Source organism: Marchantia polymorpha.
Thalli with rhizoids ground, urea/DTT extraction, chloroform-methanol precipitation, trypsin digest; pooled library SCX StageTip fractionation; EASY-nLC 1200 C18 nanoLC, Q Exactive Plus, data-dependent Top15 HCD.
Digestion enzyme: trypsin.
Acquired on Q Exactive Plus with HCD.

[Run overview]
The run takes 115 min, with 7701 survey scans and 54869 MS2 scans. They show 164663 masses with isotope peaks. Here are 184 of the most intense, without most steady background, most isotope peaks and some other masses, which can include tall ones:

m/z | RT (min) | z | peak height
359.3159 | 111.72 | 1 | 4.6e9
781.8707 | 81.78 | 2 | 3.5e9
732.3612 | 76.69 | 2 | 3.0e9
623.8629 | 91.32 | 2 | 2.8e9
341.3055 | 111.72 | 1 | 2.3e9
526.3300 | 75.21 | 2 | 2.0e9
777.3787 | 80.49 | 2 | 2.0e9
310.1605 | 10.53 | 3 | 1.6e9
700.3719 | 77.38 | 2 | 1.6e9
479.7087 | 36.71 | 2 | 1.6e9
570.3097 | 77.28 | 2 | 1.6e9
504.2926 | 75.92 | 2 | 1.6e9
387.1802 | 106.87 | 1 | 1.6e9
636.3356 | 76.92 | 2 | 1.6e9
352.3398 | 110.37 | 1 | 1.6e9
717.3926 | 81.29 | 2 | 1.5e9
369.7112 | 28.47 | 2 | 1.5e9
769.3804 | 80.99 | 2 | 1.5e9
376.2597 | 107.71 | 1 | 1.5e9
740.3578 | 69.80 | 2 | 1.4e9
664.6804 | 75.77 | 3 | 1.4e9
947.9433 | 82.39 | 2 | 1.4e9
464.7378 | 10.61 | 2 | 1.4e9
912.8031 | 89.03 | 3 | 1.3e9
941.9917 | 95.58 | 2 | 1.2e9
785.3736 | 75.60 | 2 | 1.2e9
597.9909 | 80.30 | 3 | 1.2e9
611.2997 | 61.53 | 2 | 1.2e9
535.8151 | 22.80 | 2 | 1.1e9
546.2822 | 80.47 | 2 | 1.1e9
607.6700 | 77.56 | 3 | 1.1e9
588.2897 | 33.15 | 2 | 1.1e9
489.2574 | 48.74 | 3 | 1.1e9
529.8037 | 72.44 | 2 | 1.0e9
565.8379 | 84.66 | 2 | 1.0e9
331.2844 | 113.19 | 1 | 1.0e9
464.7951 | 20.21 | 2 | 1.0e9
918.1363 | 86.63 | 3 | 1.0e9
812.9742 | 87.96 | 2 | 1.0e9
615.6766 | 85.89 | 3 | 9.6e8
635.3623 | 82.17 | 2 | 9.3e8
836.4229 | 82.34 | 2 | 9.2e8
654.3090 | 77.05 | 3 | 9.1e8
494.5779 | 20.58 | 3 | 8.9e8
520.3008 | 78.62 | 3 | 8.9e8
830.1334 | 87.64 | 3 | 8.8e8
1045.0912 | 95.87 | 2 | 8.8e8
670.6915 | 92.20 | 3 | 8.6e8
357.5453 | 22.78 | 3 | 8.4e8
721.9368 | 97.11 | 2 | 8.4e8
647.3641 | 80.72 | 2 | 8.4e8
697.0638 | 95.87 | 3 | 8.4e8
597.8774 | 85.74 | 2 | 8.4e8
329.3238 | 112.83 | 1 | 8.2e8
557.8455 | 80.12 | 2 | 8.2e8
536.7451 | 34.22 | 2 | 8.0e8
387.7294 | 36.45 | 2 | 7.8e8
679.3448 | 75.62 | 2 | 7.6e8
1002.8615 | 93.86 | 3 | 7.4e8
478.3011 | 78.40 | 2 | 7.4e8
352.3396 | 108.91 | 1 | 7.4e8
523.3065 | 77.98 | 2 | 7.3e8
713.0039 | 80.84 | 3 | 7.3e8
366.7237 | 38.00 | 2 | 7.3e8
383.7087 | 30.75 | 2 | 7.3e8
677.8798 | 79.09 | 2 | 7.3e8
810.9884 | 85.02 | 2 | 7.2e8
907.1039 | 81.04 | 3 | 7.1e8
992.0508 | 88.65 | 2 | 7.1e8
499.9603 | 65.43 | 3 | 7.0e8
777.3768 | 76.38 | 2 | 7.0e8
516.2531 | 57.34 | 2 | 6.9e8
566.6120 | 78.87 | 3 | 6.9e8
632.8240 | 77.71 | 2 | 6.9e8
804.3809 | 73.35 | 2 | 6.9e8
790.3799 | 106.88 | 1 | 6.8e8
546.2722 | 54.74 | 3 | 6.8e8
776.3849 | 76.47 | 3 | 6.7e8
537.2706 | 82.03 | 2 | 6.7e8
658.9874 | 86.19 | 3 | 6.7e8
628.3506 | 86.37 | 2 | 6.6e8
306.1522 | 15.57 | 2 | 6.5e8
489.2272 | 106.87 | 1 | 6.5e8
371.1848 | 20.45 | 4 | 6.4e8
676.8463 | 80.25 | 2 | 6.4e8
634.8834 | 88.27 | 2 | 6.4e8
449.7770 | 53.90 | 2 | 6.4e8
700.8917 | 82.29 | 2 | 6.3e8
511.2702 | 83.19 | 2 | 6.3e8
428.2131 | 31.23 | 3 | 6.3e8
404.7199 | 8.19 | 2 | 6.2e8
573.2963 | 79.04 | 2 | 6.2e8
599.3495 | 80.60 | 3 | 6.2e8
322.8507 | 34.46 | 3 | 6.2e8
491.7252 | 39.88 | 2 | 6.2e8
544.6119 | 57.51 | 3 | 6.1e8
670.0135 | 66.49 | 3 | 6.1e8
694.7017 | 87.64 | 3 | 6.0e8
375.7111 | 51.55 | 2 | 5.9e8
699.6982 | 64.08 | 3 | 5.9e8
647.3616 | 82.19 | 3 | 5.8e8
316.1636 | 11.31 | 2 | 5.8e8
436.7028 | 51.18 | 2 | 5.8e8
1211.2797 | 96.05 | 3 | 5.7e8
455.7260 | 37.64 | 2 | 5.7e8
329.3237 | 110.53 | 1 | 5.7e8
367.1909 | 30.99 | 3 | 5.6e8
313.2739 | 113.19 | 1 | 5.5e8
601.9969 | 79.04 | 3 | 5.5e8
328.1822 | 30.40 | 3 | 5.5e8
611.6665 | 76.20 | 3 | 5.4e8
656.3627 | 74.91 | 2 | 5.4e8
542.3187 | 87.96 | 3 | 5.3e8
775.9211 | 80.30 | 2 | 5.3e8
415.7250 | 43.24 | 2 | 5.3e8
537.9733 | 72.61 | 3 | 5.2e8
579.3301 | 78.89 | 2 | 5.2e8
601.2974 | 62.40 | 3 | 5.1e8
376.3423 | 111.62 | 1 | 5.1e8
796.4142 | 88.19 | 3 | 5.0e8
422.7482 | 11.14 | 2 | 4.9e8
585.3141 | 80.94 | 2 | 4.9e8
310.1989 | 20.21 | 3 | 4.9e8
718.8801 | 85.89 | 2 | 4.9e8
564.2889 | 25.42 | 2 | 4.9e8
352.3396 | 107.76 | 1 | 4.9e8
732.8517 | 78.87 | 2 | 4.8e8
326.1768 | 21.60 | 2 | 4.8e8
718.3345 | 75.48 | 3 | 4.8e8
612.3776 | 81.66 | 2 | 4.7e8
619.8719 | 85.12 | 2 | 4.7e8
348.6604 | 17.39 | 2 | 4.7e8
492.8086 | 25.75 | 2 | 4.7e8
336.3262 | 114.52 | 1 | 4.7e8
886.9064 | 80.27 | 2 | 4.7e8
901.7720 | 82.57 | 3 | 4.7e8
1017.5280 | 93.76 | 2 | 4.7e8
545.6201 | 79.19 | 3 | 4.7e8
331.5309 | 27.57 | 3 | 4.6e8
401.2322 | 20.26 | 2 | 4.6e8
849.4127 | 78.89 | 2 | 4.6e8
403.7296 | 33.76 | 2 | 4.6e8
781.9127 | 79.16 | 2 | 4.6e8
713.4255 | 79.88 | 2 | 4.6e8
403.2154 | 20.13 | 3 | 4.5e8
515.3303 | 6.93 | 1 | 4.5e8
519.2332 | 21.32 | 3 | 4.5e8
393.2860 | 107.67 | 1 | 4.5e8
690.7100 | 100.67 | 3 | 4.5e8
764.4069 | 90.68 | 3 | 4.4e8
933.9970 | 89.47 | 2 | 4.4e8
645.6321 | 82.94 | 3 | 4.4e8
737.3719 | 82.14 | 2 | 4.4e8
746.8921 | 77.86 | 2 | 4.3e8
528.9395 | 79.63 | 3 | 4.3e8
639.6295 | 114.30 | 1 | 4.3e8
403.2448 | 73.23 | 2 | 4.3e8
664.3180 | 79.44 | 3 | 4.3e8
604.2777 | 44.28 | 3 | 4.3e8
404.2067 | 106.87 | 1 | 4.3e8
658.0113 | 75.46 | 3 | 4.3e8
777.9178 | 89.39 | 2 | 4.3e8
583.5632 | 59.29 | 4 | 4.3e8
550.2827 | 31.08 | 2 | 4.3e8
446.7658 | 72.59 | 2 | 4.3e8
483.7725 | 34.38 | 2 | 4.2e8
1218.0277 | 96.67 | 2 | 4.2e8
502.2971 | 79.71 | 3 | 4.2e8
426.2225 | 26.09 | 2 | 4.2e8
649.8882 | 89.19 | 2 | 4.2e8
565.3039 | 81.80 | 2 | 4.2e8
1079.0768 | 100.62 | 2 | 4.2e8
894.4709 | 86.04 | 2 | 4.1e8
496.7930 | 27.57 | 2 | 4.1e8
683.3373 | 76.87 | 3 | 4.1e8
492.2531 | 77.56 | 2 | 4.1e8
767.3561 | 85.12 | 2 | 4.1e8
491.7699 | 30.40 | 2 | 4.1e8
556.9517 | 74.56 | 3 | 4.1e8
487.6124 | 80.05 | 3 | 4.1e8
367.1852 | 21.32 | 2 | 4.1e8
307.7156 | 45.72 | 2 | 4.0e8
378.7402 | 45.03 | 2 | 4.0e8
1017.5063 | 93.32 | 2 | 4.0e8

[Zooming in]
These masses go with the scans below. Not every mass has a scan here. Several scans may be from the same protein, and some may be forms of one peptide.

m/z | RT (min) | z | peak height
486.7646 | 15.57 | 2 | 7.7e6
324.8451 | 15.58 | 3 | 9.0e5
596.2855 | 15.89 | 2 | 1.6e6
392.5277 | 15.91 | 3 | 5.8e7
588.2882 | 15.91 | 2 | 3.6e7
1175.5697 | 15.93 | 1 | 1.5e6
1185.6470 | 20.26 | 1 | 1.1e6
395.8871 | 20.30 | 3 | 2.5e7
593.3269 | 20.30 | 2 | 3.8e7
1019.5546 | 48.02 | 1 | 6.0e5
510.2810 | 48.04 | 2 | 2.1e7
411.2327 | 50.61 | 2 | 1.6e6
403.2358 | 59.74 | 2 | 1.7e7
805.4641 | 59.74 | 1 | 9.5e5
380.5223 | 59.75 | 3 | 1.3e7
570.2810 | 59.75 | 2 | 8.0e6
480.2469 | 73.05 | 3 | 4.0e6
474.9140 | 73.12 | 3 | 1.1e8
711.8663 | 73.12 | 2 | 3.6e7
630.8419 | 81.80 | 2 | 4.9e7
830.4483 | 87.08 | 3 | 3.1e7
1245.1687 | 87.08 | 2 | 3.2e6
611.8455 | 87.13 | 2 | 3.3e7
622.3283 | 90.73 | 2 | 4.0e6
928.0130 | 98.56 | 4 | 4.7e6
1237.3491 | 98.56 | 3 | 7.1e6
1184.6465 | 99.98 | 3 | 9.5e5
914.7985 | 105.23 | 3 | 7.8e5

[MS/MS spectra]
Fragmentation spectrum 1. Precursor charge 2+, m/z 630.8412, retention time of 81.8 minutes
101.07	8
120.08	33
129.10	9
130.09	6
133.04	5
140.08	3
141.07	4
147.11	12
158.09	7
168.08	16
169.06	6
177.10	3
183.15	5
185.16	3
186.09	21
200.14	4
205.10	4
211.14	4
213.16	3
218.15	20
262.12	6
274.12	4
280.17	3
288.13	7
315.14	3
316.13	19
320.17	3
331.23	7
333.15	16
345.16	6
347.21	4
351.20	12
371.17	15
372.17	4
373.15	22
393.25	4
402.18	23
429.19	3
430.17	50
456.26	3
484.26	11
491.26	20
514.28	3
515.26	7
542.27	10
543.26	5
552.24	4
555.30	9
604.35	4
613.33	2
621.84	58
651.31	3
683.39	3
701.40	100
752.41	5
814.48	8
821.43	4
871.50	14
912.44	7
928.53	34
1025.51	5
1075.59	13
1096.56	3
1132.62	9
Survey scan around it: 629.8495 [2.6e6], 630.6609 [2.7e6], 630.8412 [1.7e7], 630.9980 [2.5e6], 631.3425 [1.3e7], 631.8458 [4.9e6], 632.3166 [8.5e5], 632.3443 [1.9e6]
Assignments: a1 = 101.07 | F immonium = 120.08 | y1-H2O = 129.10 | y1-NH3 = 130.09 | C(cam) immonium = 133.04 | y1 = 147.11 | a2 = 158.09 | b2-H2O = 168.08 | b2-NH3 = 169.06 | GF-CO internal = 177.10 | LP-CO internal = 183.15 | b2 = 186.09 | y2-H2O = 200.14 | GF internal = 205.10 | LP internal = 211.14 | y2 = 218.15 | GFG internal = 262.12 | IC(cam) internal = 274.12 | b3-H2O = 315.14 | b3-NH3 = 316.13 | y3 = 331.23 | b3 = 333.15 | C(cam)IA internal = 345.16 | y6 2+ = 351.20 | PIC(cam) internal = 371.17 | b4-H2O = 372.17 | b4-NH3 = 373.15 | b5-H2O = 429.19 | b5-NH3 = 430.17 | LPIC(cam) internal = 484.26 | y4 = 491.26 | b6-H2O = 542.27 | b6-NH3 = 543.26 | PIC(cam)IA internal = 555.30 | y5 = 604.35 | precursor-H2O 2+ = 621.84 | y6 = 701.40 | b8-H2O = 752.41 | y7 = 814.48 | y8 = 871.50 | b9-H2O = 912.44 | y9 = 928.53 | b10-H2O = 1025.51 | y10 = 1075.59 | b11-H2O = 1096.56 | y11 = 1132.62
Candidates:
- QGFGGLPIC(cam)IAK 99%

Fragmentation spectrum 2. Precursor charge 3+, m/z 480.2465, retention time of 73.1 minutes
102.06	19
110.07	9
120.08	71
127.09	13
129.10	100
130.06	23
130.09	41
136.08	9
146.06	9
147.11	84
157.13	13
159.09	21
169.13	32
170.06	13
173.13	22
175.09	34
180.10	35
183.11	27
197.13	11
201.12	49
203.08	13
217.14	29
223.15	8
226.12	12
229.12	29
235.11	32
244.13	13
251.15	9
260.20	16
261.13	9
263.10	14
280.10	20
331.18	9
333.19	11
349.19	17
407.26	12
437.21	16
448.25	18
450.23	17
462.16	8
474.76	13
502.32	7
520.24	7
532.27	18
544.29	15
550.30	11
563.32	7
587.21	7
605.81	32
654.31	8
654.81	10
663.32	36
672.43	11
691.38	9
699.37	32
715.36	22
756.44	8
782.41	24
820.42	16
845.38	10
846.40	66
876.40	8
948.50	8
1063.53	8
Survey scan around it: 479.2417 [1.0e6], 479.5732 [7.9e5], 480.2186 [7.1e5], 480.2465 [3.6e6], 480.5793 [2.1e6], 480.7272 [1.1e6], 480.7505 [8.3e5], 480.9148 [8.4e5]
Assignments: E immonium = 102.06 | F immonium = 120.08 | y1-H2O = 129.10 | y1-NH3 = 130.09 | y1 = 147.11 | W immonium = 159.09 | a2 = 201.12 | b2 = 229.12 | y2-H2O = 331.18 | y2 = 349.19 | y3 = 450.23 | y7 2+ = 474.76 | FDKE internal = 520.24 | y8 2+ = 532.27 | y4 = 563.32 | y9 2+ = 605.81 | y10-H2O 2+ = 654.31 | y10-NH3 2+ = 654.81 | y10 2+ = 663.32 | y5 = 691.38 | y6 = 820.42 | b7 = 876.40 | y7 = 948.50
Candidates:
- LDFDKEQITW(ox)K 75%

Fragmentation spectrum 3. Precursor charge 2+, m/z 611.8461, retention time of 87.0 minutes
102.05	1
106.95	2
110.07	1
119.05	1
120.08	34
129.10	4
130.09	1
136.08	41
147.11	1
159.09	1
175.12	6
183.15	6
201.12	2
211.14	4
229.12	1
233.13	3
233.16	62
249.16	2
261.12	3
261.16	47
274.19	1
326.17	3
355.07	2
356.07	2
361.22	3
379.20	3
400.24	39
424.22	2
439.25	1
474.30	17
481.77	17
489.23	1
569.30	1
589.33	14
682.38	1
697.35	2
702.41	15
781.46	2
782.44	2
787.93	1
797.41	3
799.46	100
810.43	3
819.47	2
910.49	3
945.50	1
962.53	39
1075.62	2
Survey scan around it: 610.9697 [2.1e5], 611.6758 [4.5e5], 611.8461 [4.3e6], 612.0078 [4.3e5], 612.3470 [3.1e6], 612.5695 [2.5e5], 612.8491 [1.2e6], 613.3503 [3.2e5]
Assignments: F immonium = 120.08 | Y immonium = 136.08 | y1 = 175.12 | PL-CO internal = 183.15 | LS internal = 201.12 | PL internal = 211.14 | LD internal = 229.12 | YP-CO internal = 233.13 | a2 = 233.16 | YP internal = 261.12 | b2 = 261.16 | y2 = 274.19 | PLD internal = 326.17 | y3 = 361.22 | y7 2+ = 400.24 | b3 = 424.22 | PLDL internal = 439.25 | y4 = 474.30 | y8 2+ = 481.77 | YPLD internal = 489.23 | y5 = 589.33 | y6 = 702.41 | y7-H2O = 781.46 | y7-NH3 = 782.44 | y7 = 799.46 | y8-NH3 = 945.50 | y8 = 962.53 | y9 = 1075.62
Candidates:
- FLYPLDLSVR 99%

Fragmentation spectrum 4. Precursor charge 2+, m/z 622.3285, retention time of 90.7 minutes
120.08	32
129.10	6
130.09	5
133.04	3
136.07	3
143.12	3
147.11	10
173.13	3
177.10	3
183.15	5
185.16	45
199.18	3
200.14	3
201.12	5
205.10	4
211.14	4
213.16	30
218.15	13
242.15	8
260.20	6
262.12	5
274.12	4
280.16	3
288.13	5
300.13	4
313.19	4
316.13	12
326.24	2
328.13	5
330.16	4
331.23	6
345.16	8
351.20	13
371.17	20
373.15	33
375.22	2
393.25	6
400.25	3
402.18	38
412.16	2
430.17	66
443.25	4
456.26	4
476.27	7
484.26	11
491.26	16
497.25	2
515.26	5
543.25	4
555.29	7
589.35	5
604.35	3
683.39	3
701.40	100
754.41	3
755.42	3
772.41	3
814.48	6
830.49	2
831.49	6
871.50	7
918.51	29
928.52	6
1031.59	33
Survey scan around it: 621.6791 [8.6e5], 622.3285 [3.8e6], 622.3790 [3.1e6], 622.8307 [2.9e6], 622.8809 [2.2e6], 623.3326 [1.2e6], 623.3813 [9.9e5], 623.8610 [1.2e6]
Against scan 1, the neutral mass is about 17.03 Da lighter. The peaks in common include that scan's y3, y4, y5, y6, y6 2+, y7, y8 and y9. Moved by the same mass: scan 1's b3 to 316.13.
Assignments: F immonium = 120.08 | y1-H2O = 129.10 | y1-NH3 = 130.09 | C(cam) immonium = 133.04 | y1 = 147.11 | GF-CO internal = 177.10 | LP-CO internal = 183.15 | y2-H2O = 200.14 | y2-NH3 = 201.12 | GF internal = 205.10 | LP internal = 211.14 | y2 = 218.15 | GFG internal = 262.12 | IC(cam) internal = 274.12 | a3 = 288.13 | b3 = 316.13 | y3 = 331.23 | a4 = 345.16 | y6 2+ = 351.20 | PIC(cam) internal = 371.17 | b4 = 373.15 | a5 = 402.18 | b5-H2O = 412.16 | b5 = 430.17 | LPIC(cam) internal = 484.26 | y4 = 491.26 | a6 = 515.26 | b6 = 543.25 | PIC(cam)IA internal = 555.29 | y5 = 604.35 | y6 = 701.40 | y7 = 814.48 | y8 = 871.50 | y9 = 928.52
Candidates:
- (pyro)-QGFGGLPIC(cam)IAK 99%
Likely also present: VIISELLTDLK, 2+, precursor 622.38. Ions: b2 = 213.16 | y2 = 260.20 | b3 = 326.24 | y3 = 375.22 | y4 = 476.27 | y5 = 589.35 | y8 = 918.51 | y9 = 1031.59

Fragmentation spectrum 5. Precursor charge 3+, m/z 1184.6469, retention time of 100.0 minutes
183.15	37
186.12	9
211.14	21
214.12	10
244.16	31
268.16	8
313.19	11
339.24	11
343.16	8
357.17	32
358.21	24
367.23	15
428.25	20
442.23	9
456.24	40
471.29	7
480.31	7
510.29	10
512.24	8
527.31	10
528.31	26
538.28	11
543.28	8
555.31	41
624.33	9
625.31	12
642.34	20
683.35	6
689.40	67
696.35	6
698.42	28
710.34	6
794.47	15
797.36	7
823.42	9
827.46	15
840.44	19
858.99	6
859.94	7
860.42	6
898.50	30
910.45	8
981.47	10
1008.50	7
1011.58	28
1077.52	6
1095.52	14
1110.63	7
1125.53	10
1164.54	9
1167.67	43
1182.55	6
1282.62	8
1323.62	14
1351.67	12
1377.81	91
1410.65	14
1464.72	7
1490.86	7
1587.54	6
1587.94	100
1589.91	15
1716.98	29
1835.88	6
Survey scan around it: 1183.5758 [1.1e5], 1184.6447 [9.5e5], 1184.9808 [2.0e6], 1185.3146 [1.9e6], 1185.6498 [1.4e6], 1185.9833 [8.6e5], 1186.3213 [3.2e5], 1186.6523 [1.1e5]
Assignments: PL-CO internal = 183.15 | NV-CO internal = 186.12 | PL internal = 211.14 | NV internal = 214.12 | y2 = 244.16 | PIG internal = 268.16 | NVV internal = 313.19 | ENV internal = 343.16 | b3 = 357.17 | y3 = 358.21 | PIGV internal = 367.23 | a4 = 428.25 | ENVV internal = 442.23 | b4 = 456.24 | y4 = 471.29 | PIGVI internal = 480.31 | PADID internal = 512.24 | a5 = 527.31 | y5 = 528.31 | b5-NH3 = 538.28 | b5 = 555.31 | b6-H2O = 624.33 | b6-NH3 = 625.31 | b6 = 642.34 | y14 2+ = 689.40 | y7 = 698.42 | y16 2+ = 794.47 | b8-NH3 = 823.42 | y8 = 827.46 | b8 = 840.44 | y17 2+ = 858.99 | y9 = 898.50 | y10 = 1011.58 | y11 = 1110.63 | y12 = 1167.67 | b13 = 1351.67 | y14 = 1377.81 | y16 = 1587.94 | y17 = 1716.98
Candidates:
- LENVVSPTPADIDIANSVEPLPIGVIAEGLGLNPK 99%

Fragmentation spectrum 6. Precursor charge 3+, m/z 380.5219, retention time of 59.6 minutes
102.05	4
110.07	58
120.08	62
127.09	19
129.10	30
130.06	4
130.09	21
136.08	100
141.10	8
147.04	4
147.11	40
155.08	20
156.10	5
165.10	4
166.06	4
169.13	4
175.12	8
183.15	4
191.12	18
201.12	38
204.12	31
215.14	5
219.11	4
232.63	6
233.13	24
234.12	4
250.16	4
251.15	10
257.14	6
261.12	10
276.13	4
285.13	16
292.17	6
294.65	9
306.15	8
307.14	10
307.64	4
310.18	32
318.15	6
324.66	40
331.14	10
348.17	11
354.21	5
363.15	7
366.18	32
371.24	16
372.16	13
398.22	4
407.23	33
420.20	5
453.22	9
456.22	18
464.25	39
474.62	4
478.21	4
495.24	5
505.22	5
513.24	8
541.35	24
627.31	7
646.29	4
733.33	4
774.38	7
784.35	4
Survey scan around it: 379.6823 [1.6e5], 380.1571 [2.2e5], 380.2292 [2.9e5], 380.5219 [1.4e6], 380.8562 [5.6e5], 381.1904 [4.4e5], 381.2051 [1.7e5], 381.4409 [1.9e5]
Assignments: H immonium = 110.07 | F immonium = 120.08 | GP-CO internal = 127.09 | y1-H2O = 129.10 | y1-NH3 = 130.09 | Y immonium = 136.08 | y1 = 147.11 | GP internal = 155.08 | a2 = 201.12 | y3 2+ = 204.12 | y4 2+ = 232.63 | PY-CO internal = 233.13 | IH internal = 251.15 | HF-CO internal = 257.14 | PY internal = 261.12 | HF internal = 285.13 | y2-H2O = 292.17 | y2 = 310.18 | YGP internal = 318.15 | b3-H2O = 348.17 | b3 = 366.18 | IHF internal = 398.22 | y3 = 407.23 | y7 2+ = 456.22 | y4 = 464.25 | b4-H2O = 495.24 | HFYG internal = 505.22 | b4 = 513.24 | y5 = 627.31 | b6 = 733.33 | y6 = 774.38
Candidates:
- DIHFYGPYK 99%

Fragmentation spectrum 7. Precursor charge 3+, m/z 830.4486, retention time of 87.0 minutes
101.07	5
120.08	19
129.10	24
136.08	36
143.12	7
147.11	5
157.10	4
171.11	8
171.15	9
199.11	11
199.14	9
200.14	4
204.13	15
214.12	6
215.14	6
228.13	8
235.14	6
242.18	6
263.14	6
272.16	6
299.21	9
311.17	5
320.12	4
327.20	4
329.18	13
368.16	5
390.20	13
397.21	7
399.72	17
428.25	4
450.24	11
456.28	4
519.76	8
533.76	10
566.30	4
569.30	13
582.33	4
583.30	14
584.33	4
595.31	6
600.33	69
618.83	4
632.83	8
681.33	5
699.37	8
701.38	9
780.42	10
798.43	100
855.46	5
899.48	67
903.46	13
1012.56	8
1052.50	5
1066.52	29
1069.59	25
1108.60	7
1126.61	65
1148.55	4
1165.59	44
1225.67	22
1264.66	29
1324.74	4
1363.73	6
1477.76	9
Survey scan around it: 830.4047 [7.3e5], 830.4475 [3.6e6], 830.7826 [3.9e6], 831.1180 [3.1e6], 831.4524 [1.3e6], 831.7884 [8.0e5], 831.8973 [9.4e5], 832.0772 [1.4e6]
Assignments: Q immonium = 101.07 | F immonium = 120.08 | y1-H2O = 129.10 | Y immonium = 136.08 | GI-CO internal = 143.12 | y1 = 147.11 | VG internal = 157.10 | GI internal = 171.11 | VV-CO internal = 171.15 | TP internal = 199.11 | VV internal = 199.14 | VQ-CO internal = 200.14 | y2 = 204.13 | VGG internal = 214.12 | IT internal = 215.14 | VQ internal = 228.13 | YV-CO internal = 235.14 | b2 = 242.18 | YV internal = 263.14 | GIT internal = 272.16 | DGF internal = 320.12 | VGGI internal = 327.20 | GGIT internal = 329.18 | GFY internal = 368.16 | y4 = 390.20 | TPTP internal = 397.21 | y8 2+ = 399.72 | y9 2+ = 450.24 | b4 = 456.28 | b9 2+ = 533.76 | b10 2+ = 583.30 | PTPLGE internal = 595.31 | y6 = 600.33 | b11 2+ = 632.83 | b6 = 699.37 | y7 = 701.38 | y8-H2O = 780.42 | y8 = 798.43 | y9 = 899.48 | b8 = 903.46 | y10 = 1012.56 | b9 = 1066.52 | y11 = 1069.59 | y12-H2O = 1108.60 | y12 = 1126.61 | b10-NH3 = 1148.55 | b10 = 1165.59 | y13 = 1225.67 | b11 = 1264.66 | y14 = 1324.74 | b12 = 1363.73 | b14 = 1477.76
Candidates:
- LKDVQDGFYVVVGGITPTPLGEGK 99%

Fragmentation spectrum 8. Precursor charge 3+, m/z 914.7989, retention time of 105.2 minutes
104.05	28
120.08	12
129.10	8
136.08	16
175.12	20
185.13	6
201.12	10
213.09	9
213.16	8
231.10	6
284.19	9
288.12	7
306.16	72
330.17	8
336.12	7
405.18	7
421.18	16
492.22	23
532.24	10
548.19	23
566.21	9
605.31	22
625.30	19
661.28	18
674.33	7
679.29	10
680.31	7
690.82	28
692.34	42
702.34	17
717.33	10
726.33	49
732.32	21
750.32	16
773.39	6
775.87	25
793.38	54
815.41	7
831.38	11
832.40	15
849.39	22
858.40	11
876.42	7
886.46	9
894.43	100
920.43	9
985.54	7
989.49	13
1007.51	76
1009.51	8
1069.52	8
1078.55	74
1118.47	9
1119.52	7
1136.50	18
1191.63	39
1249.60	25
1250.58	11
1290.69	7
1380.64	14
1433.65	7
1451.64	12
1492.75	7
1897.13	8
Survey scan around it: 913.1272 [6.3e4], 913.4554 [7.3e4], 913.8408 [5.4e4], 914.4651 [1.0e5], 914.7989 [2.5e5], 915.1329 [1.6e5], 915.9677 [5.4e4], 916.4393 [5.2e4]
Assignments: M immonium = 104.05 | Y immonium = 136.08 | y1 = 175.12 | IA internal = 185.13 | SL internal = 201.12 | b2-H2O = 213.09 | VL internal = 213.16 | b2 = 231.10 | IAV internal = 284.19 | b3 = 288.12 | y2 = 306.16 | SEI internal = 330.17 | GYD internal = 336.12 | y3 = 421.18 | y4 = 492.22 | b5-H2O = 548.19 | b5 = 566.21 | y5 = 605.31 | b6-H2O = 661.28 | y6-H2O = 674.33 | b6 = 679.29 | y6 = 692.34 | b7-H2O = 732.32 | b7 = 750.32 | y7 = 793.38 | b8-H2O = 831.38 | b8 = 849.39 | y8-H2O = 876.42 | y8 = 894.43 | b9 = 920.43 | y9-H2O = 989.49 | y9 = 1007.51 | y10 = 1078.55 | b11 = 1136.50 | y11 = 1191.63 | b12 = 1249.60 | y12 = 1290.69 | b13 = 1380.64 | b14-H2O = 1433.65 | b14 = 1451.64
Candidates:
- ETGYDIAVASEIMAVLALTTSLADMR picked at isotope +1 99%

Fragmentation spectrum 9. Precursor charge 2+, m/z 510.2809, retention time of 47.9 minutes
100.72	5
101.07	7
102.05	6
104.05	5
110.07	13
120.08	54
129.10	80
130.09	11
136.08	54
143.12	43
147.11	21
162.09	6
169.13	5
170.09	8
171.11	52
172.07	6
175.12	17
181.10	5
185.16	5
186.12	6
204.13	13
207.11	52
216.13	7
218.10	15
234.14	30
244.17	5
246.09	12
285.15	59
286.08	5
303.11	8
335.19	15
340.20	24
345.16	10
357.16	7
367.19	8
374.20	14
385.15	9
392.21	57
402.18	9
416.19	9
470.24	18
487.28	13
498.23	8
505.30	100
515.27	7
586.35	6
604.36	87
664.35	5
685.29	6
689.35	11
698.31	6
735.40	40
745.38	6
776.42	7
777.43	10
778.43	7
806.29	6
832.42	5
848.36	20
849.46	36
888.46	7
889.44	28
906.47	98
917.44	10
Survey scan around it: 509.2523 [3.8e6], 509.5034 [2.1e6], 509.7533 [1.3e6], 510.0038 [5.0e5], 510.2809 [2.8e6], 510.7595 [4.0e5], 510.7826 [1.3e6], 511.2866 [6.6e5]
Assignments: M immonium = 104.05 | y1-H2O = 129.10 | y1-NH3 = 130.09 | a2 = 143.12 | y1 = 147.11 | b2 = 171.11 | GN internal = 172.07 | y2-H2O = 216.13 | NM-CO internal = 218.10 | y2 = 234.14 | NM internal = 246.09 | b3 = 285.15 | GNM internal = 303.11 | y3 = 335.19 | NMV internal = 345.16 | y4-H2O = 374.20 | y4 = 392.21 | GNMV internal = 402.18 | b4 = 416.19 | y5-H2O = 487.28 | b5-NH3 = 498.23 | y5 = 505.30 | b5 = 515.27 | y6-H2O = 586.35 | y6 = 604.36 | y7 = 735.40 | y8-NH3 = 832.42 | y9-H2O = 888.46 | y9-NH3 = 889.44 | y9 = 906.47
Candidates:
- LGNMVLGTSK 99%

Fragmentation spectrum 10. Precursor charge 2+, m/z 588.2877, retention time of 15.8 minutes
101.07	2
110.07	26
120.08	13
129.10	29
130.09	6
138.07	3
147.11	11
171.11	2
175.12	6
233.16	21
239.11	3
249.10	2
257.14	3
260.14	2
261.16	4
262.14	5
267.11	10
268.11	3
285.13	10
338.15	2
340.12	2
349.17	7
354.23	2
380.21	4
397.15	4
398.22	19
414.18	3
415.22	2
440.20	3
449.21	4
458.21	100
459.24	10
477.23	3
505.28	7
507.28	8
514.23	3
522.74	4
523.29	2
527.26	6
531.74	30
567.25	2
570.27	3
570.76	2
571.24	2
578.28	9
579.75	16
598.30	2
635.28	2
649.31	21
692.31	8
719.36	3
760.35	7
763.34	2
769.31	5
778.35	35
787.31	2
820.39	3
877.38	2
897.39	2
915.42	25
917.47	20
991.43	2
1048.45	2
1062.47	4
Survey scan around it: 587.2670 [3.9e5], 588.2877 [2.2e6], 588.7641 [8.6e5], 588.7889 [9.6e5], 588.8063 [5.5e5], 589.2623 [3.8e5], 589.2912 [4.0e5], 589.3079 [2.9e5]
Assignments: Q immonium = 101.07 | H immonium = 110.07 | F immonium = 120.08 | y1-H2O = 129.10 | y1-NH3 = 130.09 | y1 = 147.11 | a2 = 233.16 | HE-CO internal = 239.11 | HE-H2O internal = 249.10 | FH-CO internal = 257.14 | b2 = 261.16 | y2 = 262.14 | HE internal = 267.11 | FH internal = 285.13 | HEA internal = 338.15 | y3 = 349.17 | b3-H2O = 380.21 | b3 = 398.22 | FHE internal = 414.18 | b8-NH3 2+ = 449.21 | y8 2+ = 458.21 | y4 = 477.23 | y9-H2O 2+ = 522.74 | b4 = 527.26 | y9 2+ = 531.74 | y5 = 578.28 | b5 = 598.30 | y6 = 649.31 | y7-H2O = 760.35 | y7 = 778.35 | y8 = 915.42 | y9 = 1062.47
Candidates:
- IFHEATQSDK 99%

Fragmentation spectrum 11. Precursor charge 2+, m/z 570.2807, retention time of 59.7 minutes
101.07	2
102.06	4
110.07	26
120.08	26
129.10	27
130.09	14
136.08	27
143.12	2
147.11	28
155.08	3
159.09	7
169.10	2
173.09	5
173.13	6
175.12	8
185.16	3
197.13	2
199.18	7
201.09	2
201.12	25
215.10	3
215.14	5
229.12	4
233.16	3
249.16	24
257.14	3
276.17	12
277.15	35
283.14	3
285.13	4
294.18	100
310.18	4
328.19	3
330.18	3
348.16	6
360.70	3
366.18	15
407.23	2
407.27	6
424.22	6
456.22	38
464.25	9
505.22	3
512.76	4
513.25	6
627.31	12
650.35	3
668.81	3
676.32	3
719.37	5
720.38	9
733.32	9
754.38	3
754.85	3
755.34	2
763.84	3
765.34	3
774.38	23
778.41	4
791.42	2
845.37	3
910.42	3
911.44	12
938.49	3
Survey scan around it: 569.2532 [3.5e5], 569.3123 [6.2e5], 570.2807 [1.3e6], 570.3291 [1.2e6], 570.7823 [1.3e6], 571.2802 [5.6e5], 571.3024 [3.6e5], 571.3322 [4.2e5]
Same neutral mass as scan 6, in a different charge state and at about the same time. The peaks in common include that scan's b6, y1, y2, y3, y4, y5, y6 and y7 2+.
Assignments: H immonium = 110.07 | F immonium = 120.08 | y1-H2O = 129.10 | y1-NH3 = 130.09 | Y immonium = 136.08 | y1 = 147.11 | GP internal = 155.08 | a2 = 201.12 | b2 = 229.12 | HF-CO internal = 257.14 | HF internal = 285.13 | y2 = 310.18 | b3-H2O = 348.16 | b3 = 366.18 | y3 = 407.23 | y7 2+ = 456.22 | y4 = 464.25 | HFYG internal = 505.22 | y8 2+ = 512.76 | b4 = 513.25 | y5 = 627.31 | b6 = 733.32 | y6 = 774.38 | y7 = 911.44
Candidates:
- DIHFYGPYK 99%

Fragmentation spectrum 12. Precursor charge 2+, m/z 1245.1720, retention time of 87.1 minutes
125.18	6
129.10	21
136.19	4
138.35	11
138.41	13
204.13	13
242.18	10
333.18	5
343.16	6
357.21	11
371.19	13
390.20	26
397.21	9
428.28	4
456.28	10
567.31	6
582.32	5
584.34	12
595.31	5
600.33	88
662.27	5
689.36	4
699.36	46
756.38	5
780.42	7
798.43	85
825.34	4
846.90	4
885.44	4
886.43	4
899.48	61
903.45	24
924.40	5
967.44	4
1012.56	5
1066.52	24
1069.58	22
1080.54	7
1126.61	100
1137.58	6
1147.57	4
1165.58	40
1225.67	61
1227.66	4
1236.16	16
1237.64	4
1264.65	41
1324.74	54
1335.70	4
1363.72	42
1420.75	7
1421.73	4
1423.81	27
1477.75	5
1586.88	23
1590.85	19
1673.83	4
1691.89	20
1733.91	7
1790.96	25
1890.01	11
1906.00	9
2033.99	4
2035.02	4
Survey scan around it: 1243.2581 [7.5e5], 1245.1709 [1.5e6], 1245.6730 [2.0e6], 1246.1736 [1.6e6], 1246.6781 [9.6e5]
Same neutral mass as scan 7, in a different charge state and at about the same time. Shared peaks include scan 7's y6, y8, y9, y10, y11, y12, y13 and y14.
Assignments: y1-H2O = 129.10 | y2 = 204.13 | b2 = 242.18 | y3 = 333.18 | DVQ internal = 343.16 | b3 = 357.21 | y4 = 390.20 | TPTP internal = 397.21 | a4 = 428.28 | b4 = 456.28 | b5-NH3 = 567.31 | y6-H2O = 582.32 | b5 = 584.34 | PTPLGE internal = 595.31 | y6 = 600.33 | b6 = 699.36 | b7 = 756.38 | y8-H2O = 780.42 | y8 = 798.43 | b8-H2O = 885.44 | b8-NH3 = 886.43 | y9 = 899.48 | b8 = 903.45 | y10 = 1012.56 | b9 = 1066.52 | y11 = 1069.58 | y12 = 1126.61 | b10-H2O = 1147.57 | b10 = 1165.58 | y13 = 1225.67 | precursor-H2O 2+ = 1236.16 | b11 = 1264.65 | y14 = 1324.74 | b12 = 1363.72 | b13 = 1420.75 | y15 = 1423.81 | y16 = 1586.88 | b15 = 1590.85 | b16 = 1691.89 | y18 = 1790.96 | b18 = 1890.01 | y19 = 1906.00
Candidates:
- LKDVQDGFYVVVGGITPTPLGEGK 99%

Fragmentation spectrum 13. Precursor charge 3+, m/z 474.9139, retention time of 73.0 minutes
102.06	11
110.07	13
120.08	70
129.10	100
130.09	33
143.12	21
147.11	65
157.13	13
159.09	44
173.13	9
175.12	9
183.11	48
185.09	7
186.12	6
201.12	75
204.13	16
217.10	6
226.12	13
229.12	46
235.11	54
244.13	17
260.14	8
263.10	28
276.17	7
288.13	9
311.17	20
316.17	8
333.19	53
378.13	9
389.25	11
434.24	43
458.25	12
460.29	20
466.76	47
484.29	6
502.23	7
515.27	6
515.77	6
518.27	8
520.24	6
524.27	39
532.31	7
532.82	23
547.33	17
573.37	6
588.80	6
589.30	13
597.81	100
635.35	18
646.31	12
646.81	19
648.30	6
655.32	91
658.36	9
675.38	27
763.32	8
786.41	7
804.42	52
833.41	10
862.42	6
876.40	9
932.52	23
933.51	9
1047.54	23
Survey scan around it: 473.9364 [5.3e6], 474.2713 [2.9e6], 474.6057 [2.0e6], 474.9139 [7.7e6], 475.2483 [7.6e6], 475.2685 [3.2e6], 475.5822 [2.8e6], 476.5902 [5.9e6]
Assignments: E immonium = 102.06 | F immonium = 120.08 | y1-H2O = 129.10 | y1-NH3 = 130.09 | y1 = 147.11 | W immonium = 159.09 | a2 = 201.12 | b2 = 229.12 | DF-CO internal = 235.11 | DK internal = 244.13 | TW-CO internal = 260.14 | DF internal = 263.10 | TW internal = 288.13 | y2-NH3 = 316.17 | y2 = 333.19 | DFD internal = 378.13 | y3 = 434.24 | y7-NH3 2+ = 458.25 | y7 2+ = 466.76 | y8-H2O 2+ = 515.27 | y8-NH3 2+ = 515.77 | FDKE internal = 520.24 | y8 2+ = 524.27 | y4 = 547.33 | y9-H2O 2+ = 588.80 | y9 2+ = 597.81 | y10-H2O 2+ = 646.31 | y10-NH3 2+ = 646.81 | y10 2+ = 655.32 | y5-NH3 = 658.36 | y5 = 675.38 | y6-H2O = 786.41 | y6 = 804.42 | b7 = 876.40 | y7 = 932.52 | y8 = 1047.54
Candidates:
- LDFDKEQITWK 99%

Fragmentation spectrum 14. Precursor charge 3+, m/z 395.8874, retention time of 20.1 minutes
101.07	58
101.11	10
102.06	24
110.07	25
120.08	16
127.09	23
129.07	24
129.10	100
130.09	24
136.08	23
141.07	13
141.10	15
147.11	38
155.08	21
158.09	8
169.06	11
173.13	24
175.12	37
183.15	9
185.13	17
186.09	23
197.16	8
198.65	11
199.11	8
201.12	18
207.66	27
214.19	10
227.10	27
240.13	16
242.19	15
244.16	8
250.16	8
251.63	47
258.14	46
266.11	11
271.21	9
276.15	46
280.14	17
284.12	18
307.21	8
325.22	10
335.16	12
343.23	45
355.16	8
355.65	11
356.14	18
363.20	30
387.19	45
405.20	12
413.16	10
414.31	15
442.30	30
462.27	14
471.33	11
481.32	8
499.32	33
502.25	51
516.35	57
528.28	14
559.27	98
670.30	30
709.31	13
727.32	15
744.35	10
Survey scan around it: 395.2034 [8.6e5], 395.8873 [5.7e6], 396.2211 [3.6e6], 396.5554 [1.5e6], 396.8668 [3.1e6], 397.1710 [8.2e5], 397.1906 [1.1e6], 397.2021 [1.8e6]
Assignments: Q immonium = 101.07 | a1 = 101.11 | E immonium = 102.06 | GP-CO internal = 127.09 | y1-H2O = 129.10 | y1-NH3 = 130.09 | y1 = 147.11 | GP internal = 155.08 | GQ-CO internal = 158.09 | TV-CO internal = 173.13 | GQ internal = 186.09 | PE-CO internal = 199.11 | TV internal = 201.12 | a2 = 214.19 | PE internal = 227.10 | b2 = 242.19 | b5 2+ = 250.16 | y4 2+ = 251.63 | y2-H2O = 258.14 | GPE-H2O internal = 266.11 | y2 = 276.15 | y5 2+ = 280.14 | GPE internal = 284.12 | b3-H2O = 325.22 | y6-H2O 2+ = 335.16 | b3 = 343.23 | PEE internal = 356.14 | y3-H2O = 387.19 | y3 = 405.20 | a4 = 414.31 | b4 = 442.30 | a5 = 471.33 | b5-H2O = 481.32 | b5 = 499.32 | y4 = 502.25 | y5 = 559.27 | y6-NH3 = 670.30 | y7-NH3 = 727.32 | y7 = 744.35
Candidates:
- KITVGQGPEEK 99%

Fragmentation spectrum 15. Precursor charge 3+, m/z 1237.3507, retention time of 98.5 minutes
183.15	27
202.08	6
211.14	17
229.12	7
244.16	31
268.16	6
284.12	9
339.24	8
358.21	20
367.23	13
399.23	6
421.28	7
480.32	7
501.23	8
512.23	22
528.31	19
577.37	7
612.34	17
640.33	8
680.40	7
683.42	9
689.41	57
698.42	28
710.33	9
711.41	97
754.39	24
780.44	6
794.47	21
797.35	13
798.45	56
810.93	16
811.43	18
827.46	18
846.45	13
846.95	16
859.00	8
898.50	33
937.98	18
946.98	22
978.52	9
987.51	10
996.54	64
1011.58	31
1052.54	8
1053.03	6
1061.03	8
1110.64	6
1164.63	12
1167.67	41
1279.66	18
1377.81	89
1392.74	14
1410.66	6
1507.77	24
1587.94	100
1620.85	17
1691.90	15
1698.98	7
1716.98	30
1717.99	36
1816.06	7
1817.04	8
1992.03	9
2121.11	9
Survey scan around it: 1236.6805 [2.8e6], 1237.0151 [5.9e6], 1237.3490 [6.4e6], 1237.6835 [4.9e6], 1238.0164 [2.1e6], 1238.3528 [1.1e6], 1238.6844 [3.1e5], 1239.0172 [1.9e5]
Assignments: PL-CO internal = 183.15 | NS internal = 202.08 | PL internal = 211.14 | DI internal = 229.12 | y2 = 244.16 | PIG internal = 268.16 | PAD internal = 284.12 | y3 = 358.21 | PIGV internal = 367.23 | b3 = 399.23 | PLPI internal = 421.28 | PIGVI internal = 480.32 | PADID internal = 512.23 | y5 = 528.31 | PLPIGV internal = 577.37 | b5 = 612.34 | b12 2+ = 640.33 | y14-H2O 2+ = 680.40 | a6 = 683.42 | y14 2+ = 689.41 | y7 = 698.42 | b6 = 711.41 | b14 2+ = 754.39 | b7-H2O = 780.44 | y16 2+ = 794.47 | b7 = 798.45 | b15 2+ = 810.93 | b15 2+ iso1 = 811.43 | y8 = 827.46 | b16 2+ = 846.45 | b16 2+ iso1 = 846.95 | y17 2+ = 859.00 | y9 = 898.50 | b18-H2O 2+ = 937.98 | b18 2+ = 946.98 | b19-H2O 2+ = 987.51 | b9 = 996.54 | y10 = 1011.58 | b20 2+ = 1061.03 | y11 = 1110.64 | b11 = 1164.63 | y12 = 1167.67 | b12 = 1279.66 | y14 = 1377.81 | b13 = 1392.74 | b14 = 1507.77 | y16 = 1587.94 | b15 = 1620.85 | b16 = 1691.90 | y17-H2O = 1698.98 | y17 = 1716.98 | y17 iso1 = 1717.99 | y18 = 1816.06 | b19 = 1992.03
Candidates:
- RLENVVSPTPADIDIANSVEPLPIGVIAEGLGLNPK picked at isotope +2 99%

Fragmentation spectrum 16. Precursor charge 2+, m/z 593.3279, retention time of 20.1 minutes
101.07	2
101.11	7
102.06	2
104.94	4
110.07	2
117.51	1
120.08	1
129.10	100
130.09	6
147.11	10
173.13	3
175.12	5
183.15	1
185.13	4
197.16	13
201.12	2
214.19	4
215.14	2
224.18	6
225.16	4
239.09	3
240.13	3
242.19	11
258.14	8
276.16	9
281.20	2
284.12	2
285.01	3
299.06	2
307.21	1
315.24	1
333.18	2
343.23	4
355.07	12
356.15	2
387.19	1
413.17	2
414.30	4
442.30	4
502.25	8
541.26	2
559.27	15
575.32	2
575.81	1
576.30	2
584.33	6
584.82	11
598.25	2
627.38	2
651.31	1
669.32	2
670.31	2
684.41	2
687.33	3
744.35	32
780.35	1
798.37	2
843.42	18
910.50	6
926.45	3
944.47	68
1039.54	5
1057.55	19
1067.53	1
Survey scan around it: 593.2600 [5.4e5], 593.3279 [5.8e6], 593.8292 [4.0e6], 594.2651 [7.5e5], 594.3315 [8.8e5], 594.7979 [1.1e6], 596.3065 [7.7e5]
The same neutral mass as scan 14, at another charge and at about the same time. Shared peaks include that scan's b2, b3, b4, y1, y2, y4, y5 and y7.
Assignments: Q immonium = 101.07 | a1 = 101.11 | E immonium = 102.06 | y1-H2O = 129.10 | y1-NH3 = 130.09 | y1 = 147.11 | TV-CO internal = 173.13 | TV internal = 201.12 | a2 = 214.19 | IT internal = 215.14 | b2-H2O = 224.18 | b2-NH3 = 225.16 | b2 = 242.19 | y2-H2O = 258.14 | y2 = 276.16 | GPE internal = 284.12 | a3 = 315.24 | b3 = 343.23 | PEE internal = 356.15 | y3-H2O = 387.19 | GPEE internal = 413.17 | a4 = 414.30 | b4 = 442.30 | y4 = 502.25 | y5-H2O = 541.26 | y5 = 559.27 | precursor-H2O 2+ = 584.33 | precursor-NH3 2+ = 584.82 | b6 = 627.38 | y6-H2O = 669.32 | y6-NH3 = 670.31 | b7 = 684.41 | y6 = 687.33 | y7 = 744.35 | y8 = 843.42 | b9 = 910.50 | y9-H2O = 926.45 | y9 = 944.47 | b10 = 1039.54 | y10 = 1057.55
Candidates:
- KITVGQGPEEK 99%

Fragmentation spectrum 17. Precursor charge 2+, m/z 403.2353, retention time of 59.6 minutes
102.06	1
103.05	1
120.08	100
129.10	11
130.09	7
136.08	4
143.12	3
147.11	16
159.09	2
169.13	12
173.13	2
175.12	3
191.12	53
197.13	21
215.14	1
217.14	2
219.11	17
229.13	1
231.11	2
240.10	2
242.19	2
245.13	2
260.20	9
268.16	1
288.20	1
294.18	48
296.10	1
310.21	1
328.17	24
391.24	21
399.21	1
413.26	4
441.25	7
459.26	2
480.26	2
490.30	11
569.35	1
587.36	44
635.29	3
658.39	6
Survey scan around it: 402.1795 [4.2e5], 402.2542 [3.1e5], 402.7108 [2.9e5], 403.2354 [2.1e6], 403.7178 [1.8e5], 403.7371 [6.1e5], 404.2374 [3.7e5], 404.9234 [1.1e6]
Assignments: F immonium = 120.08 | y1-H2O = 129.10 | y1-NH3 = 130.09 | y1 = 147.11 | PV-CO internal = 169.13 | a2 = 191.12 | PV internal = 197.13 | ML-CO internal = 217.14 | b2 = 219.11 | VM internal = 231.11 | y2-H2O = 242.19 | ML internal = 245.13 | y2 = 260.20 | APV internal = 268.16 | y5 2+ = 294.18 | PVM internal = 328.17 | y3 = 391.24 | APVM internal = 399.21 | PVML internal = 441.25 | y4 = 490.30 | y5 = 587.36 | y6 = 658.39
Candidates:
- FAPVMLK 99%

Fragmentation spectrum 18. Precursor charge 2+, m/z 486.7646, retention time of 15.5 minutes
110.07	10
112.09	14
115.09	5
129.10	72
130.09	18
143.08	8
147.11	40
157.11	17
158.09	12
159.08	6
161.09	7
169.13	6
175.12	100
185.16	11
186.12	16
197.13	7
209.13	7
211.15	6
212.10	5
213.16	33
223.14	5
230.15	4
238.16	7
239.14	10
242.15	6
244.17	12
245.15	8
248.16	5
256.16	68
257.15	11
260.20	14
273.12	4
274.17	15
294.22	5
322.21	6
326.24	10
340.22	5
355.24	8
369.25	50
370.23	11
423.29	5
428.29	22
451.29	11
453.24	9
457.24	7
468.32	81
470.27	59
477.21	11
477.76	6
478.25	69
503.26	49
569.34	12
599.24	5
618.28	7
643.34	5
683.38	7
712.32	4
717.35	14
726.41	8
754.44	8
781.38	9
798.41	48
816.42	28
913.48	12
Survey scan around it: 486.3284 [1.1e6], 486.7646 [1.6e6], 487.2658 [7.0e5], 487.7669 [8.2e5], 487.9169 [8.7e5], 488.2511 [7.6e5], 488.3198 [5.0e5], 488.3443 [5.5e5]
Assignments: R-NH3 immonium = 112.09 | y1-H2O = 157.11 | y1-NH3 = 158.09 | y1 = 175.12 | y2-NH3 = 273.12 | b3 = 355.24 | b4-NH3 = 453.24 | b4 = 470.27 | precursor-H2O 2+ = 477.76 | precursor-NH3 2+ = 478.25 | y4 = 503.26 | b5 = 569.34 | y5 = 618.28 | b6 = 683.38 | y6 = 717.35 | b7-NH3 = 781.38 | b7 = 798.41 | y7 = 816.42
Candidates:
- RVVDVNDR 99%

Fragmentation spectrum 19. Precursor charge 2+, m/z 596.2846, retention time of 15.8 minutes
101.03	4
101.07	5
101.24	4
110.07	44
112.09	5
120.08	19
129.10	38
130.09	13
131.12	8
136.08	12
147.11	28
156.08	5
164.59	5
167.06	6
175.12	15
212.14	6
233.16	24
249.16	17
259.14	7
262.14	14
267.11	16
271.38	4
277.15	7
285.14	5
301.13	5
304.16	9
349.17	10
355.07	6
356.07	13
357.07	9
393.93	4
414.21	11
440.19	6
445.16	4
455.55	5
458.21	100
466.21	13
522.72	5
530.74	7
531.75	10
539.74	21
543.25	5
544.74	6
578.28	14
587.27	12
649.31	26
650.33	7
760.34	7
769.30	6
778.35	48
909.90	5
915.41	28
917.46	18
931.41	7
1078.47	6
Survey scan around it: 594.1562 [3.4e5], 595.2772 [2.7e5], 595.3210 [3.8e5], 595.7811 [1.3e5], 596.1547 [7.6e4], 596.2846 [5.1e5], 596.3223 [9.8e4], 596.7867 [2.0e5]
Assignments: Q immonium = 101.07 | H immonium = 110.07 | F immonium = 120.08 | y1-H2O = 129.10 | y1-NH3 = 130.09 | y1 = 147.11 | a2 = 233.16 | y2 = 262.14 | FH(ox) internal = 301.13 | y3 = 349.17 | b3 = 414.21 | y8 2+ = 466.21 | y9-H2O 2+ = 530.74 | y9 2+ = 539.74 | b4 = 543.25 | y5 = 578.28 | y6 = 649.31 | y7 = 778.35 | y8 = 931.41 | y9 = 1078.47
Candidates:
- IFH(ox)EATQSDK 35%

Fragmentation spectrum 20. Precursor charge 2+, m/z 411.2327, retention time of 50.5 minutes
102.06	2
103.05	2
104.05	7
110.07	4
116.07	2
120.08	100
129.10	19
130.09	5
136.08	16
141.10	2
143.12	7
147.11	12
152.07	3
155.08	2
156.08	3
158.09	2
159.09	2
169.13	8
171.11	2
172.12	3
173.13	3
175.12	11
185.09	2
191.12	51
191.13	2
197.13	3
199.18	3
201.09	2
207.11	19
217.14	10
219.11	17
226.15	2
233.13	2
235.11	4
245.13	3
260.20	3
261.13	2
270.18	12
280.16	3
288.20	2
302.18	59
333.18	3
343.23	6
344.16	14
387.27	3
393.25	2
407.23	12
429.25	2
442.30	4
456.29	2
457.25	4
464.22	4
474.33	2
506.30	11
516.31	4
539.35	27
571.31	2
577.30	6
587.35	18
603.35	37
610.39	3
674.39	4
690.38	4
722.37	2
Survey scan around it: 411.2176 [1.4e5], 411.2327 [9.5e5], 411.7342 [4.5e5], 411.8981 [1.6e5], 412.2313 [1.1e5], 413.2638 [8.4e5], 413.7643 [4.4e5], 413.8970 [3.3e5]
Compared with scan 17, this peptide measures about 15.99 Da heavier. Shared peaks include scan 17's b2, y1 and y2. Shifted by that mass, divided by the ion's charge: scan 17's y3 to 407.23, y4 to 506.30, y5 to 603.35, y5 2+ to 302.18, y6 to 674.39.
Assignments: M immonium = 104.05 | F immonium = 120.08 | y1-H2O = 129.10 | y1-NH3 = 130.09 | y1 = 147.11 | PV-CO internal = 169.13 | a2 = 191.12 | PV internal = 197.13 | b2 = 219.11 | M(ox)L-CO internal = 233.13 | y2 = 260.20 | M(ox)L internal = 261.13 | y5-CH4SO 2+ = 270.18 | y5 2+ = 302.18 | y3-CH4SO = 343.23 | PVM(ox) internal = 344.16 | y3 = 407.23 | y4-CH4SO = 442.30 | PVM(ox)L internal = 457.25 | y4 = 506.30 | y5-CH4SO = 539.35 | y5 = 603.35 | y6-CH4SO = 610.39 | y6 = 674.39
Candidates:
- FAPVM(ox)LK 99%

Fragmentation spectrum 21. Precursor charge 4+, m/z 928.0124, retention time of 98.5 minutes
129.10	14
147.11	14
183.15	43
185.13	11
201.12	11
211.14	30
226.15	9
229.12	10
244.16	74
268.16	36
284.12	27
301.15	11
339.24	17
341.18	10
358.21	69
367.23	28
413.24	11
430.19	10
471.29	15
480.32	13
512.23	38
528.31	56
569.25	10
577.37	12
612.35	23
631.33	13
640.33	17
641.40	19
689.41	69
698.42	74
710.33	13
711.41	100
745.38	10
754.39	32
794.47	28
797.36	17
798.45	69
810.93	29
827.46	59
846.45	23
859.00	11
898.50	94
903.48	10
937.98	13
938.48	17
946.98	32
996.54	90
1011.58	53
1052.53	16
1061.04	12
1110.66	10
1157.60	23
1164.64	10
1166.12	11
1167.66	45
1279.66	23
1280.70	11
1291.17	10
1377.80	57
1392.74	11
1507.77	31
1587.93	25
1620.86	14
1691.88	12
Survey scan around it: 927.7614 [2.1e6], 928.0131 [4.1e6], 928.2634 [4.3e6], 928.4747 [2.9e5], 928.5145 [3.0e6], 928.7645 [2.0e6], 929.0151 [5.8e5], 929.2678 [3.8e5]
Assignments: y1-H2O = 129.10 | y1 = 147.11 | PL-CO internal = 183.15 | IA internal = 185.13 | DI-CO internal = 201.12 | PL internal = 211.14 | y2-H2O = 226.15 | DI internal = 229.12 | y2 = 244.16 | PIG internal = 268.16 | PAD internal = 284.12 | NSV internal = 301.15 | y3-NH3 = 341.18 | y3 = 358.21 | PIGV internal = 367.23 | IDIA internal = 413.24 | NSVE internal = 430.19 | y4 = 471.29 | PIGVI internal = 480.32 | PADID internal = 512.23 | y5 = 528.31 | PLPIGV internal = 577.37 | b5 = 612.35 | b12-H2O 2+ = 631.33 | b12 2+ = 640.33 | y6 = 641.40 | y14 2+ = 689.41 | y7 = 698.42 | b6 = 711.41 | b14-H2O 2+ = 745.38 | b14 2+ = 754.39 | y16 2+ = 794.47 | b7 = 798.45 | b15 2+ = 810.93 | y8 = 827.46 | b16 2+ = 846.45 | y17 2+ = 859.00 | y9 = 898.50 | b17 2+ = 903.48 | b18-H2O 2+ = 937.98 | b18-NH3 2+ = 938.48 | b18 2+ = 946.98 | b9 = 996.54 | y10 = 1011.58 | b20-NH3 2+ = 1052.53 | b20 2+ = 1061.04 | y11 = 1110.66 | b22-NH3 2+ = 1157.60 | b11 = 1164.64 | b22 2+ = 1166.12 | y12 = 1167.66 | b12 = 1279.66 | b25-NH3 2+ = 1291.17 | y14 = 1377.80 | b13 = 1392.74 | b14 = 1507.77 | y16 = 1587.93 | b15 = 1620.86 | b16 = 1691.88
Candidates:
- RLENVVSPTPADIDIANSVEPLPIGVIAEGLGLNPK picked at isotope +1 99%

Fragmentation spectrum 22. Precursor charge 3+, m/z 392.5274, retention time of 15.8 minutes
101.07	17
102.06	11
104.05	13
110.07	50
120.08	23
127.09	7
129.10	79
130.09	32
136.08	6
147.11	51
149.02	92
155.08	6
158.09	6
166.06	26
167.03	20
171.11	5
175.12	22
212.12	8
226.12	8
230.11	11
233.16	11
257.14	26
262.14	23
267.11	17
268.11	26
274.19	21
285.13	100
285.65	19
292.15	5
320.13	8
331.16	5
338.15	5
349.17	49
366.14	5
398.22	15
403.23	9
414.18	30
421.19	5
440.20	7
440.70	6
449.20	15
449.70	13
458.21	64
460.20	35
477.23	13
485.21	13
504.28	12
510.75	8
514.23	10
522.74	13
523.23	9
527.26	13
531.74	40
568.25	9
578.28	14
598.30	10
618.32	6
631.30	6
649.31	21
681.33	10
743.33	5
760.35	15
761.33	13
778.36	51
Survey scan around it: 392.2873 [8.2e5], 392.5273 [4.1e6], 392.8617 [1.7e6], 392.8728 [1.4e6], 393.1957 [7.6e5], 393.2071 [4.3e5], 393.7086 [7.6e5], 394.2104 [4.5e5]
Same neutral mass as scan 10, in a different charge state and at about the same time. Recurring here: scan 10's y2, y3, y4, y5, y6, y7, y8 2+ and y9 2+.
Assignments: Q immonium = 101.07 | E immonium = 102.06 | H immonium = 110.07 | F immonium = 120.08 | y1-H2O = 129.10 | y1-NH3 = 130.09 | y1 = 147.11 | y4-H2O 2+ = 230.11 | a2 = 233.16 | FH-CO internal = 257.14 | y2 = 262.14 | HE internal = 267.11 | FH internal = 285.13 | HEA-H2O internal = 320.13 | y3-H2O = 331.16 | HEA internal = 338.15 | y3 = 349.17 | b3 = 398.22 | FHE internal = 414.18 | b8-NH3 2+ = 449.20 | y8-NH3 2+ = 449.70 | y8 2+ = 458.21 | y4-NH3 = 460.20 | y4 = 477.23 | FHEA internal = 485.21 | y9-H2O 2+ = 522.74 | y9-NH3 2+ = 523.23 | b4 = 527.26 | y9 2+ = 531.74 | y5 = 578.28 | b5 = 598.30 | y6-H2O = 631.30 | y6 = 649.31 | b6-H2O = 681.33 | y7-H2O = 760.35 | y7-NH3 = 761.33 | y7 = 778.36
Candidates:
- IFHEATQSDK 99%

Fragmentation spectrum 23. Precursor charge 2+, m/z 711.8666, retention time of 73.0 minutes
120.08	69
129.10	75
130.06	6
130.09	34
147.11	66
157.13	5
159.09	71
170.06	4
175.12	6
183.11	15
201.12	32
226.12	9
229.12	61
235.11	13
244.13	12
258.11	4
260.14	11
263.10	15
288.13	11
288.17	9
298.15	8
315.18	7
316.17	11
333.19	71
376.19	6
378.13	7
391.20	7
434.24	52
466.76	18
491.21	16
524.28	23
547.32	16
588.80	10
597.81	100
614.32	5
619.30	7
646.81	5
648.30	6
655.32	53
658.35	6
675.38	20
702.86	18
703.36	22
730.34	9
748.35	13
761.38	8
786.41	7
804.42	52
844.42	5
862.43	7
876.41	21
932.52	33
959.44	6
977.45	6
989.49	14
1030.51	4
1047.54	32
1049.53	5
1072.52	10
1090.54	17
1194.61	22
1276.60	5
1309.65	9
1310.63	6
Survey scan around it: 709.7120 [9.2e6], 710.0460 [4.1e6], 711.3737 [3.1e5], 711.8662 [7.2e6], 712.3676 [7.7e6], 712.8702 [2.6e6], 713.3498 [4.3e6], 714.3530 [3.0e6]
Same neutral mass as scan 13, in a different charge state and at about the same time. Recurring here: scan 13's y5, y6, y7, y7 2+, y8, y8 2+, y9 2+ and y10 2+.
Assignments: F immonium = 120.08 | y1-H2O = 129.10 | y1-NH3 = 130.09 | y1 = 147.11 | W immonium = 159.09 | a2 = 201.12 | b2 = 229.12 | DF-CO internal = 235.11 | DK internal = 244.13 | EQ internal = 258.11 | TW-CO internal = 260.14 | DF internal = 263.10 | TW internal = 288.13 | y2-H2O = 315.18 | y2-NH3 = 316.17 | y2 = 333.19 | b3 = 376.19 | DFD internal = 378.13 | FDK internal = 391.20 | y3 = 434.24 | y7 2+ = 466.76 | b4 = 491.21 | y8 2+ = 524.28 | y4 = 547.32 | y9-H2O 2+ = 588.80 | y9 2+ = 597.81 | b5 = 619.30 | y10-NH3 2+ = 646.81 | y10 2+ = 655.32 | y5-NH3 = 658.35 | y5 = 675.38 | precursor-H2O 2+ = 702.86 | precursor-H2O 2+ iso1 = 703.36 | b6-H2O = 730.34 | b6 = 748.35 | y6-H2O = 786.41 | y6 = 804.42 | b7 = 876.41 | y7 = 932.52 | b8 = 989.49 | y8-NH3 = 1030.51 | y8 = 1047.54 | b9-H2O = 1072.52 | b9 = 1090.54 | y9 = 1194.61 | y10 = 1309.65
Candidates:
- LDFDKEQITWK 99%

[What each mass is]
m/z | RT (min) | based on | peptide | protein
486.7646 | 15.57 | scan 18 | RVVDVNDR | formate--tetrahydrofolate ligase (A0AAF6BZV5)
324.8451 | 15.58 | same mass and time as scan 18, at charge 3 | RVVDVNDR | formate--tetrahydrofolate ligase (A0AAF6BZV5)
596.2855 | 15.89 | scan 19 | IFH(ox)EATQSDK (only a guess) | formate--tetrahydrofolate ligase (A0AAF6BZV5), if the peptide is right
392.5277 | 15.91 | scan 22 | IFHEATQSDK | formate--tetrahydrofolate ligase (A0AAF6BZV5)
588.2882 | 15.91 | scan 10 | IFHEATQSDK | formate--tetrahydrofolate ligase (A0AAF6BZV5)
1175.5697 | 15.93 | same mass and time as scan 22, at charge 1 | IFHEATQSDK | formate--tetrahydrofolate ligase (A0AAF6BZV5)
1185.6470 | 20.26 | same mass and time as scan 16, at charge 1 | KITVGQGPEEK | formate--tetrahydrofolate ligase (A0AAF6BZV5)
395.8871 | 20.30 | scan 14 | KITVGQGPEEK | formate--tetrahydrofolate ligase (A0AAF6BZV5)
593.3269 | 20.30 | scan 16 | KITVGQGPEEK | formate--tetrahydrofolate ligase (A0AAF6BZV5)
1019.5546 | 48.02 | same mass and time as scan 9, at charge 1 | LGNMVLGTSK | formate--tetrahydrofolate ligase (A0AAF6BZV5)
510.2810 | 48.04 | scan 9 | LGNMVLGTSK | formate--tetrahydrofolate ligase (A0AAF6BZV5)
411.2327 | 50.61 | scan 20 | FAPVM(ox)LK | formate--tetrahydrofolate ligase (A0AAF6BZV5)
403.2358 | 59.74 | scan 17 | FAPVMLK | formate--tetrahydrofolate ligase (A0AAF6BZV5)
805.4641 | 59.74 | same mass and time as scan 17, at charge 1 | FAPVMLK | formate--tetrahydrofolate ligase (A0AAF6BZV5)
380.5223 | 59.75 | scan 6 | DIHFYGPYK | formate--tetrahydrofolate ligase (A0AAF6BZV5)
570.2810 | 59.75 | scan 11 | DIHFYGPYK | formate--tetrahydrofolate ligase (A0AAF6BZV5)
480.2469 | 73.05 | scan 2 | LDFDKEQITW(ox)K (uncertain) | formate--tetrahydrofolate ligase (A0AAF6BZV5), if the peptide is right
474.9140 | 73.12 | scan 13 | LDFDKEQITWK | formate--tetrahydrofolate ligase (A0AAF6BZV5)
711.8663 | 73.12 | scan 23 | LDFDKEQITWK | formate--tetrahydrofolate ligase (A0AAF6BZV5)
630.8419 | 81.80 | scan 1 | QGFGGLPIC(cam)IAK | formate--tetrahydrofolate ligase (A0AAF6BZV5)
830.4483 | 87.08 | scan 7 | LKDVQDGFYVVVGGITPTPLGEGK | formate--tetrahydrofolate ligase (A0AAF6BZV5)
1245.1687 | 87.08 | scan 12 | LKDVQDGFYVVVGGITPTPLGEGK | formate--tetrahydrofolate ligase (A0AAF6BZV5)
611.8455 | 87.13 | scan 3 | FLYPLDLSVR | formate--tetrahydrofolate ligase (A0AAF6BZV5)
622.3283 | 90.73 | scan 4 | (pyro)-QGFGGLPIC(cam)IAK | formate--tetrahydrofolate ligase (A0AAF6BZV5)
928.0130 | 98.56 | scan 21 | RLENVVSPTPADIDIANSVEPLPIGVIAEGLGLNPK picked at isotope +1 | formate--tetrahydrofolate ligase (A0AAF6BZV5)
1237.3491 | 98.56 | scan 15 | RLENVVSPTPADIDIANSVEPLPIGVIAEGLGLNPK picked at isotope +2 | formate--tetrahydrofolate ligase (A0AAF6BZV5)
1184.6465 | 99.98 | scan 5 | LENVVSPTPADIDIANSVEPLPIGVIAEGLGLNPK | formate--tetrahydrofolate ligase (A0AAF6BZV5)
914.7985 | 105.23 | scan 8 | ETGYDIAVASEIMAVLALTTSLADMR picked at isotope +1 | formate--tetrahydrofolate ligase (A0AAF6BZV5)

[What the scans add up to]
- Scans 1, 3, 4, 5, 6, 7, 8, 9, 10, 11, 12, 13, 14, 15, 16, 17, 18, 20, 21, 22 and 23: 13 peptides of formate--tetrahydrofolate ligase (Mp_7g15390, A0AAF6BZV5). These scans cover residues 6-50, 61-84, 162-171, 188-194, 220-238, 242-252, 257-282, 285-294, 514-523 and 554-565 of its 634 residues. Scans 2 and 19 may belong here too.